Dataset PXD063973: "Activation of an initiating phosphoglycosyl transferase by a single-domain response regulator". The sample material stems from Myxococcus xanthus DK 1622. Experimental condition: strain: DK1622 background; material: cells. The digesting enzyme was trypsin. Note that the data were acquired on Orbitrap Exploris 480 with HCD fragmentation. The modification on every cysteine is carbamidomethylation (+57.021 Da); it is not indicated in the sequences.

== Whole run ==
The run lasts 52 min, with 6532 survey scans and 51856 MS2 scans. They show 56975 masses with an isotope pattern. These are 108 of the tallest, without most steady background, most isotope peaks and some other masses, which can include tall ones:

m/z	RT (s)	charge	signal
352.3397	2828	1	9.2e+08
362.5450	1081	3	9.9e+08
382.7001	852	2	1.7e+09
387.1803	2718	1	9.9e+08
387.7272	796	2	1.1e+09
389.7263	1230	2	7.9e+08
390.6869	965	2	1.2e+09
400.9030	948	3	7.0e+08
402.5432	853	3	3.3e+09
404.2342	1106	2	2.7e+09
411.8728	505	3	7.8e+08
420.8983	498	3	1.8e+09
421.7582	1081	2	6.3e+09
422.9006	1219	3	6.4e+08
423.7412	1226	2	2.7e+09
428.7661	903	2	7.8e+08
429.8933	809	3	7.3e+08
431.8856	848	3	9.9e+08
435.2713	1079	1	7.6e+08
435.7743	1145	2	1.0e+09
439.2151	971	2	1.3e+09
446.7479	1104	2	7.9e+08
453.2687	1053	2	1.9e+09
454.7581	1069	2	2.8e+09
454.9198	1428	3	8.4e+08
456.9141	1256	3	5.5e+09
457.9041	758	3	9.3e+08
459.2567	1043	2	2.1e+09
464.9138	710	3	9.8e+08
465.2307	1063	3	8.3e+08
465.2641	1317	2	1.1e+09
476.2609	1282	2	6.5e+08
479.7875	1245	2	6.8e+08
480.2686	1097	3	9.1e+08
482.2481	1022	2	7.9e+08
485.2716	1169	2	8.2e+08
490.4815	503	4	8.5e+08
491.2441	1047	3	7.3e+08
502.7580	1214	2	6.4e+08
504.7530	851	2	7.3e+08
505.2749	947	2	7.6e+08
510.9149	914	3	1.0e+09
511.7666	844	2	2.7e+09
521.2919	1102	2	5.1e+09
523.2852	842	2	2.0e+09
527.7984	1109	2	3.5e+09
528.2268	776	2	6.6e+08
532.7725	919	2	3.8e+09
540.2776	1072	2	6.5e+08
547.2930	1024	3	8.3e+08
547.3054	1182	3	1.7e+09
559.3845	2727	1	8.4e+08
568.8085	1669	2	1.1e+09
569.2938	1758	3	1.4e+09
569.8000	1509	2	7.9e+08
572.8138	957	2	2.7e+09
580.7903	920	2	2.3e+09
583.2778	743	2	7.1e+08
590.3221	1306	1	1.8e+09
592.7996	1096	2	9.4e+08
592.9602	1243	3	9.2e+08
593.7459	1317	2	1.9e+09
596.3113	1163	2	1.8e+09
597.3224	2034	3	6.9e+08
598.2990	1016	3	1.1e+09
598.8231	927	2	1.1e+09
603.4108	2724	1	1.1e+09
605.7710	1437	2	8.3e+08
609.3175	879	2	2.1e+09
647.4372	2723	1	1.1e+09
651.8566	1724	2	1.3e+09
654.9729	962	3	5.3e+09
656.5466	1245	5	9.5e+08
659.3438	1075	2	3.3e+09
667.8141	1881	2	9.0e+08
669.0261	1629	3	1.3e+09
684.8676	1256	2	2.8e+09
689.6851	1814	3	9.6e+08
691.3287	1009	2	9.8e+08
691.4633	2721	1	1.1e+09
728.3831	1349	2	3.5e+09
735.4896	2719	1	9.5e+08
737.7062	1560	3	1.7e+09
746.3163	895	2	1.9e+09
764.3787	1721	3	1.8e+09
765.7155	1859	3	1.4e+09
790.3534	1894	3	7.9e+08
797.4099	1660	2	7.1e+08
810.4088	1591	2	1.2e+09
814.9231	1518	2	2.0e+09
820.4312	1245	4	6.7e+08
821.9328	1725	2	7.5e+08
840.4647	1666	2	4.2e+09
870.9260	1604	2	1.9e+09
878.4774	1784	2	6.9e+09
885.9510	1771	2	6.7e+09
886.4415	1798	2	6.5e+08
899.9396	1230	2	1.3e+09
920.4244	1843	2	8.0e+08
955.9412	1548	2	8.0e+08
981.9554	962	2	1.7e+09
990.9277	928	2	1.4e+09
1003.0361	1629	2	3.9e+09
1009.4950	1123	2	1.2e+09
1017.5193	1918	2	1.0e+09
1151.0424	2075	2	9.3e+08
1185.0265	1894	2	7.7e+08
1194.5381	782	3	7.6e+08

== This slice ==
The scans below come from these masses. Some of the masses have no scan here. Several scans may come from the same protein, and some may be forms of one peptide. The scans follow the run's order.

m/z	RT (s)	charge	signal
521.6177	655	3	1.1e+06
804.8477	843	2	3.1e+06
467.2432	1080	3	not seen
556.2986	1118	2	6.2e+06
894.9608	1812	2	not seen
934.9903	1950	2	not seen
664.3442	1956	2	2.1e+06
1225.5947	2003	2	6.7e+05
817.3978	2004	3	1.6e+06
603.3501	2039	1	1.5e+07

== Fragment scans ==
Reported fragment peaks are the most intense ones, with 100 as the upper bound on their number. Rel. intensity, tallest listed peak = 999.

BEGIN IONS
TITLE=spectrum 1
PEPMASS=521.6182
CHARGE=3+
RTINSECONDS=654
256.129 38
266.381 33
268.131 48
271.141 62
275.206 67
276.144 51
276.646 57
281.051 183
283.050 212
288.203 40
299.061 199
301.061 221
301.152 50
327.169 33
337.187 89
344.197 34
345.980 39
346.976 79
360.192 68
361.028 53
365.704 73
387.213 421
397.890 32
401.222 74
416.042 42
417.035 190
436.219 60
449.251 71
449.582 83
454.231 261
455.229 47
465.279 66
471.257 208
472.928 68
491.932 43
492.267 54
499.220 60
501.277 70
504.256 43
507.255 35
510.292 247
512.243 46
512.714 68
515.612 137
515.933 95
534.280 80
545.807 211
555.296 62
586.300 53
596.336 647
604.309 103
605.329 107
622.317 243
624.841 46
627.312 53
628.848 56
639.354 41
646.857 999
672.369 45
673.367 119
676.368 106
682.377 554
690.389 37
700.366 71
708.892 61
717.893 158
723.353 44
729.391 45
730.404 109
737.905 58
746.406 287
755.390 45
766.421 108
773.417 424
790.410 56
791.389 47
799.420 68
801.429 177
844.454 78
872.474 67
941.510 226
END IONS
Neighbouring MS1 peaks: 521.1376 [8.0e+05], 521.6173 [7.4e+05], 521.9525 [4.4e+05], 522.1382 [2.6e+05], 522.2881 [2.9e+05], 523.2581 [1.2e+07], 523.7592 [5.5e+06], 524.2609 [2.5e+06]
Fragment ions: y5 at 501.277, y8 at 766.421, y10 2+ at 510.292, y11 2+ at 545.807, y12 2+ at 596.336, y13 2+ at 646.857, y14 2+ at 682.377, y15 2+ at 717.893, y16 2+ at 746.406, b4 at 271.141, y14-H2O 2+ at 673.367, y15-H2O 2+ at 708.892, b6-H2O at 455.229, precursor-H2O 3+ at 515.612, internal-GAAT at 301.152, internal-PAAS at 327.169, internal-APPA at 337.187
Proposed sequence: AGAATTAPRPAPPAASR, probability 0.99
Protein: FHA domain protein (MXAN_3203, Q1D7G9)

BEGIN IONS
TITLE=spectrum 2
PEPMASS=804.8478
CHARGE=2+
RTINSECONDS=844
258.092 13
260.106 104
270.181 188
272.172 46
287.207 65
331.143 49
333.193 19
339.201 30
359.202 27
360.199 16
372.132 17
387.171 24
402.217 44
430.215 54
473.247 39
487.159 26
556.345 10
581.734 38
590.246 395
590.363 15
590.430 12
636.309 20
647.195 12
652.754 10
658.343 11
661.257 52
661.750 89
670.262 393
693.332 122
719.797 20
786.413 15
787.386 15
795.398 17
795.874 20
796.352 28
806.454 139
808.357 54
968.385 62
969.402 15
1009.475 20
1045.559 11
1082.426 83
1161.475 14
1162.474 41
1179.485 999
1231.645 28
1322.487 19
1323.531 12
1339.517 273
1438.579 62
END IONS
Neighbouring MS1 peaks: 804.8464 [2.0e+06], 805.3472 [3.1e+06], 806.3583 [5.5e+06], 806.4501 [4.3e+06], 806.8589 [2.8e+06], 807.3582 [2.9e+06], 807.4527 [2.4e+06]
Fragment ions: y2 at 272.172, y3 at 359.202, y4 at 473.247, y5 at 636.309, y6 at 693.332, y7 at 808.357, y8 at 968.385, y9 at 1082.426, y10 at 1179.485, y10 2+ at 590.246, y11 at 1339.517, y11 2+ at 670.262, y12 at 1438.579, y12 2+ at 719.797, b3 at 270.181, b4 at 430.215, y10-H2O at 1161.475, y10-NH3 2+ at 581.734, y11-NH3 at 1322.487, y11-H2O 2+ at 661.257, y11-NH3 2+ at 661.750, a4 at 402.217, internal-CP at 258.092, internal-VC at 260.106, internal-CPN at 372.132, internal-PNCD at 487.159
Proposed sequence: AVVCPNCDGYNSPR, probability 0.99
Protein: FHA domain protein (MXAN_3203, Q1D7G9)

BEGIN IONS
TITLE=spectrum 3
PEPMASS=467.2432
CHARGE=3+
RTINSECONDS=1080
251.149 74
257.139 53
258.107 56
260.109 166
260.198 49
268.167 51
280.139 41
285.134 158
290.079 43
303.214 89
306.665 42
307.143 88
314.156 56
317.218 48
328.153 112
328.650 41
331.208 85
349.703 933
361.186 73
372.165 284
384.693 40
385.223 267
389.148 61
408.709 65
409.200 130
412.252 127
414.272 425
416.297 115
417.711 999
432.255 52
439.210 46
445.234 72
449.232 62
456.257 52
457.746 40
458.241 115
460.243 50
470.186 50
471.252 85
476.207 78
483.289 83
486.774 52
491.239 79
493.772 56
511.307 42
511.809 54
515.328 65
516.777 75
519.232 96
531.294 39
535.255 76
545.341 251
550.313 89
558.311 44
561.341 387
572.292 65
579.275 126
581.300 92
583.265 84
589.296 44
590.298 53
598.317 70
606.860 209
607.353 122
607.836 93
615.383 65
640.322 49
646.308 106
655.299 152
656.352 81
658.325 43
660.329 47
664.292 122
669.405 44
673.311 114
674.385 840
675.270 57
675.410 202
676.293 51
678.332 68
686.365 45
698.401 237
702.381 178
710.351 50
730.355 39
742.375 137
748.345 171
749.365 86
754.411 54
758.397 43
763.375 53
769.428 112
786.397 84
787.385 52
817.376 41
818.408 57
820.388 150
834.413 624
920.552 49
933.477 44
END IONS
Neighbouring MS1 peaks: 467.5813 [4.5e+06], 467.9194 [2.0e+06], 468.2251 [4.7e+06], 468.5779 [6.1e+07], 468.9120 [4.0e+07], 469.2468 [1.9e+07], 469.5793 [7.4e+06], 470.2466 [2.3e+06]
Fragment ions: nothing assigned
Proposed sequence: unknown

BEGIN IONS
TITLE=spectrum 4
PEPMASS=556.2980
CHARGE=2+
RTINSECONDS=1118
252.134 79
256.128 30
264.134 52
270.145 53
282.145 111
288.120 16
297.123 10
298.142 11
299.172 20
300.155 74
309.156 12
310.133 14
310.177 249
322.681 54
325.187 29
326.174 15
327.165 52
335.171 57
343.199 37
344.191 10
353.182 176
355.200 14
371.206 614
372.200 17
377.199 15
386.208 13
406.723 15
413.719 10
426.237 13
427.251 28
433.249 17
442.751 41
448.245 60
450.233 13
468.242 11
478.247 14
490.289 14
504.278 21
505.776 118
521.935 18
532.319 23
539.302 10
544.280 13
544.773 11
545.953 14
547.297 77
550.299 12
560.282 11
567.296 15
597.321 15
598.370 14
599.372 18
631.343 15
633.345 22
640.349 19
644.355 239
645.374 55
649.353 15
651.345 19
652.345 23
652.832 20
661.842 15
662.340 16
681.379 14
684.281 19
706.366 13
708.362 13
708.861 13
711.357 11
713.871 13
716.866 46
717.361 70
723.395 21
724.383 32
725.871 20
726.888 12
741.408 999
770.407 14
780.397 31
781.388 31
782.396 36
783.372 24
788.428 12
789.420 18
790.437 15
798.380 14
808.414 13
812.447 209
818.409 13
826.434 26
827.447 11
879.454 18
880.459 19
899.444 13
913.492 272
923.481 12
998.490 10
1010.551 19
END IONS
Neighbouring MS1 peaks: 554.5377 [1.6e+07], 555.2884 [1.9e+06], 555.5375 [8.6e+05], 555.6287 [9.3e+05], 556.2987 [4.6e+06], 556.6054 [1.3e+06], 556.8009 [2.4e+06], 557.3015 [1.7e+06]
Fragment ions: y3 at 377.199, y4 at 490.289, y5 at 547.297, y6 at 644.355, y6 2+ at 322.681, y7 at 741.408, y7 2+ at 371.206, y8 at 812.447, y8 2+ at 406.723, y9 at 913.492, y10 at 1010.551, y10 2+ at 505.776, b3 at 300.155, b5 at 468.242, y7-NH3 at 724.383, y9-H2O 2+ at 448.245, b3-H2O at 282.145, b4-H2O at 353.182, b5-H2O at 450.233, internal-PPG at 252.134, internal-PTA at 270.145, internal-PPGIMA at 567.296
Proposed sequence: TPTAPPGIMAR, probability 0.99
Protein: FHA domain protein (MXAN_3203, Q1D7G9)
Probably mixed in: TLQEGQKVEFEVTR, 3+, precursor 555.29. Ions: b3 at 343.199, y4 at 504.278, y5 at 651.345, y7 at 879.454

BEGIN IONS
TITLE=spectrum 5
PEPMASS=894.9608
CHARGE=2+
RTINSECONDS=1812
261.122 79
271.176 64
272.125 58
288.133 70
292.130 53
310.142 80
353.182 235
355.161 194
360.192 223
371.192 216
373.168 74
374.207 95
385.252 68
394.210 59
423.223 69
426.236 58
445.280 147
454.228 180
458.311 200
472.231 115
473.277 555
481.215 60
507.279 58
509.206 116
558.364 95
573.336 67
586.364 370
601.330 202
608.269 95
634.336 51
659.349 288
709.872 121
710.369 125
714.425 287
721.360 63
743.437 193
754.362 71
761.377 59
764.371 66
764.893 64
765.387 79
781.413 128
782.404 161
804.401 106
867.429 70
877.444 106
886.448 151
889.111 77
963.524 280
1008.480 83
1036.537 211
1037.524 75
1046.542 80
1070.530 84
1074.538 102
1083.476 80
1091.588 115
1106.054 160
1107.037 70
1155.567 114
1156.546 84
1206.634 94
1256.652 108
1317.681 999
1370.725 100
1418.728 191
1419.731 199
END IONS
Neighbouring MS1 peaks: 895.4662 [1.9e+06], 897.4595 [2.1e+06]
Fragment ions: y4 at 458.311, y5 at 573.336, y7 at 743.437, y9 at 963.524, y10 at 1091.588, y12 at 1317.681, y12 2+ at 659.349, y13 at 1418.728, y13 2+ at 709.872, b3 at 371.192, y2-NH3 at 271.176, y14-H2O 2+ at 764.893, y14-NH3 2+ at 765.387, b3-H2O at 353.182, b4-H2O at 454.228, precursor-NH3 2+ at 886.448, internal-PEQ at 355.161, y13 2+ 13C at 710.369, y13 13C at 1419.731
Proposed sequence: EIQTPEQGYGLDGLLR, probability 0.90
Protein: Glycogen synthase (glgA, Q1DCS0)

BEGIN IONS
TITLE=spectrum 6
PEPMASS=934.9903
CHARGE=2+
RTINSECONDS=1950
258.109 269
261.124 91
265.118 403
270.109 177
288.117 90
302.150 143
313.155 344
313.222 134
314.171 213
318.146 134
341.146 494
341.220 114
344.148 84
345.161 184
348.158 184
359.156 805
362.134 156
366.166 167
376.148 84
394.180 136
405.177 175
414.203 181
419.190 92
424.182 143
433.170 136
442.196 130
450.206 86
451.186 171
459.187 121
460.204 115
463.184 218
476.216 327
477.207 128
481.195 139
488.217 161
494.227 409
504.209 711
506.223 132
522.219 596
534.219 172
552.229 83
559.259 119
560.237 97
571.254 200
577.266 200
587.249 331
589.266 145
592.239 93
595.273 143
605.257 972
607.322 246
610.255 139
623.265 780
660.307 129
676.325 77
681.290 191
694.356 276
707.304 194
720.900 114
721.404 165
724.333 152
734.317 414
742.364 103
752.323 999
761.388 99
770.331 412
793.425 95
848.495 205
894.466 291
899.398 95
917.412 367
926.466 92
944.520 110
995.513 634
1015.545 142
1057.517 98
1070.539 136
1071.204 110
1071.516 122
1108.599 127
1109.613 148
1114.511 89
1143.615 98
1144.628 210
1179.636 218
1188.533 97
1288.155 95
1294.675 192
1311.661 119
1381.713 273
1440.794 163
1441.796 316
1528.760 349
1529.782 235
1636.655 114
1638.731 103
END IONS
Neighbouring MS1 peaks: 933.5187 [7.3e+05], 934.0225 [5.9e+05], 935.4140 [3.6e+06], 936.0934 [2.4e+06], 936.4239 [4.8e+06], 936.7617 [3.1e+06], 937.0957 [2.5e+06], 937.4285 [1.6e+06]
Fragment ions: y5 at 607.322, y6 at 694.356, y7 at 793.425, y8 at 894.466, y9 at 995.513, y10 at 1108.599, y11 at 1179.636, y12 at 1294.675, y13 at 1381.713, y14 at 1528.760, b4 at 341.220, b8 at 761.388, a4 at 313.222, precursor-NH3 2+ at 926.466
Proposed sequence: AGLVFSDALTTVSPTYAR, probability 0.90
Protein: Glycogen synthase (glgA, Q1DCS0)

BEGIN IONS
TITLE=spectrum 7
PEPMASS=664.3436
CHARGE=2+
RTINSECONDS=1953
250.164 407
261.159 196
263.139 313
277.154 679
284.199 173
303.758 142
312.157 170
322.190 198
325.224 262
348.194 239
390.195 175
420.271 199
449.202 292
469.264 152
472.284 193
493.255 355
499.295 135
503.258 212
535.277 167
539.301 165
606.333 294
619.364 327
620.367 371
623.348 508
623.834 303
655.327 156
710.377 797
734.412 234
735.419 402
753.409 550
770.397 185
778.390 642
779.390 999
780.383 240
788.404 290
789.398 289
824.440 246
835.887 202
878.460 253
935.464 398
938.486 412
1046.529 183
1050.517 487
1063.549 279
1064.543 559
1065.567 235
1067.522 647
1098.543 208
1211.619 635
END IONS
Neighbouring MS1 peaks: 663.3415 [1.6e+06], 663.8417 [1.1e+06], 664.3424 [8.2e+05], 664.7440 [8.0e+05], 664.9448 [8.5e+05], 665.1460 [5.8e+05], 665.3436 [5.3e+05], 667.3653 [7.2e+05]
Fragment ions: y4 at 493.255, y5 at 606.333, y6 at 753.409, y7 at 824.440, y8 at 938.486, y9 at 1067.522, b2 at 261.159, b3 at 390.195, y9-NH3 at 1050.517, precursor-H2O 2+ at 655.327
Proposed sequence: FLENAFLFGNR, probability 0.99
Protein: Glycogen synthase (glgA, Q1DCS0)

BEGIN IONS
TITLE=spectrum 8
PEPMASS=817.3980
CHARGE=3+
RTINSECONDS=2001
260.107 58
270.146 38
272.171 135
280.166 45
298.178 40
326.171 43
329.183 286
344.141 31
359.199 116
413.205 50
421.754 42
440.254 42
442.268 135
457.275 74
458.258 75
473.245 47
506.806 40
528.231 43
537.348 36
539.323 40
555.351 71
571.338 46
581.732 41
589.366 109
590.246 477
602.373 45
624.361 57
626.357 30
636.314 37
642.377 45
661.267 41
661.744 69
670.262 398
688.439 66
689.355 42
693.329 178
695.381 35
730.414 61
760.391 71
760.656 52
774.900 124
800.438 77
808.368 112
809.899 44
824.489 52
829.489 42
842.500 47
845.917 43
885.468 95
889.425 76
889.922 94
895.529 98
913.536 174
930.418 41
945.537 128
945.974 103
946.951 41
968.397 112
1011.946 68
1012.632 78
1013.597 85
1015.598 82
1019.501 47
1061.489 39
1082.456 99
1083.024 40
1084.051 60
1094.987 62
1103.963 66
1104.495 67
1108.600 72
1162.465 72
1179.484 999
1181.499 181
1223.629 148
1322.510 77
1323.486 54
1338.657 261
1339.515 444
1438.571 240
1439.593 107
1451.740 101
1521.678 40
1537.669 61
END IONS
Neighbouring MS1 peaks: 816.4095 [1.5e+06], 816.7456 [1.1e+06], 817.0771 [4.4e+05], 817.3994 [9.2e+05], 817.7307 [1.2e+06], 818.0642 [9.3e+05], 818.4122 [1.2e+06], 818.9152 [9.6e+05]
Against scan 2, the neutral mass is about 841.49 Da heavier. The peaks in common include that scan's y6, y7, y8, y10, y10 2+, y11, y11 2+ and y12.
Fragment ions: y2 at 272.171, y3 at 359.199, y4 at 473.245, y5 at 636.314, y6 at 693.329, y7 at 808.368, y8 at 968.397, y10 at 1179.484, y10 2+ at 590.246, y11 at 1339.515, y11 2+ at 670.262, y12 at 1438.571, y13 at 1537.669, y19 2+ at 1061.489, b3 at 329.183, b4 at 442.268, b5 at 555.351, b6 at 642.377, b8 at 842.500, b9 at 913.536, y10-NH3 at 1162.465, y10-NH3 2+ at 581.732, y11-NH3 at 1322.510, y11-H2O 2+ at 661.267, y11-NH3 2+ at 661.744, b5-H2O at 537.348, b6-H2O at 624.361, b8-H2O at 824.489, b9-H2O at 895.529, internal-VC at 260.107
Proposed sequence: SQLLLSSLAVVCPNCDGYNSPR, probability 0.99
Protein: FHA domain protein (MXAN_3203, Q1D7G9)

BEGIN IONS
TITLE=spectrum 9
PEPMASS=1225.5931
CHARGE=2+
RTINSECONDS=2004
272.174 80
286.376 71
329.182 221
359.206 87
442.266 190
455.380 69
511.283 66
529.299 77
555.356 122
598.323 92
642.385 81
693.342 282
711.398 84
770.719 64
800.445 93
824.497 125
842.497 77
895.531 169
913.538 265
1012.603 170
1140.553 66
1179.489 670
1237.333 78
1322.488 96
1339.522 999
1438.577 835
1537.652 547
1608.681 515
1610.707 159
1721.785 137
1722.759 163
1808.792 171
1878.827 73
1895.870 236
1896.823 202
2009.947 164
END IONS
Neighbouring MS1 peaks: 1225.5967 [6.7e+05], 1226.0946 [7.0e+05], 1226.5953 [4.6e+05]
Same neutral mass as scan 8, in a different charge state and at about the same time. Shared peaks include that scan's b9, y2, y3, y6, y10, y11, y12 and y13.
Fragment ions: y2 at 272.174, y3 at 359.206, y6 at 693.342, y10 at 1179.489, y11 at 1339.522, y12 at 1438.577, y13 at 1537.652, y14 at 1608.681, y15 at 1721.785, y16 at 1808.792, y17 at 1895.870, b3 at 329.182, b4 at 442.266, b5 at 555.356, b6 at 642.385, b8 at 842.497, b9 at 913.538, b10 at 1012.603, y11-NH3 at 1322.488, y17-NH3 at 1878.827, b7-H2O at 711.398, b8-H2O at 824.497, b9-H2O at 895.531
Proposed sequence: SQLLLSSLAVVCPNCDGYNSPR, probability 0.99
Protein: FHA domain protein (MXAN_3203, Q1D7G9)

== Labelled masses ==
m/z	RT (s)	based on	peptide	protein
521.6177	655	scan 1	AGAATTAPRPAPPAASR	FHA domain protein (Q1D7G9)
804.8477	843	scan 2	AVVCPNCDGYNSPR	FHA domain protein (Q1D7G9)
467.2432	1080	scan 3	unknown	-
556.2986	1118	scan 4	TPTAPPGIMAR	FHA domain protein (Q1D7G9)
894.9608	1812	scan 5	EIQTPEQGYGLDGLLR	glgA
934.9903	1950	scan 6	AGLVFSDALTTVSPTYAR	glgA
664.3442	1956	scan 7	FLENAFLFGNR	glgA
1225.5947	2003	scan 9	SQLLLSSLAVVCPNCDGYNSPR	FHA domain protein (Q1D7G9)
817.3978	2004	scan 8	SQLLLSSLAVVCPNCDGYNSPR	FHA domain protein (Q1D7G9)
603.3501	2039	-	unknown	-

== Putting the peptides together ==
- Scans 1, 2, 4, 8 and 9: 4 peptides of FHA domain protein (MXAN_3203, Q1D7G9). These scans cover residues 13-34, 125-135 and 160-176 of its 388 residues.
- Scans 5, 6 and 7: 3 peptides of Glycogen synthase (glgA, Q1DCS0). These scans cover residues 86-96 and 208-241 of its 477 residues.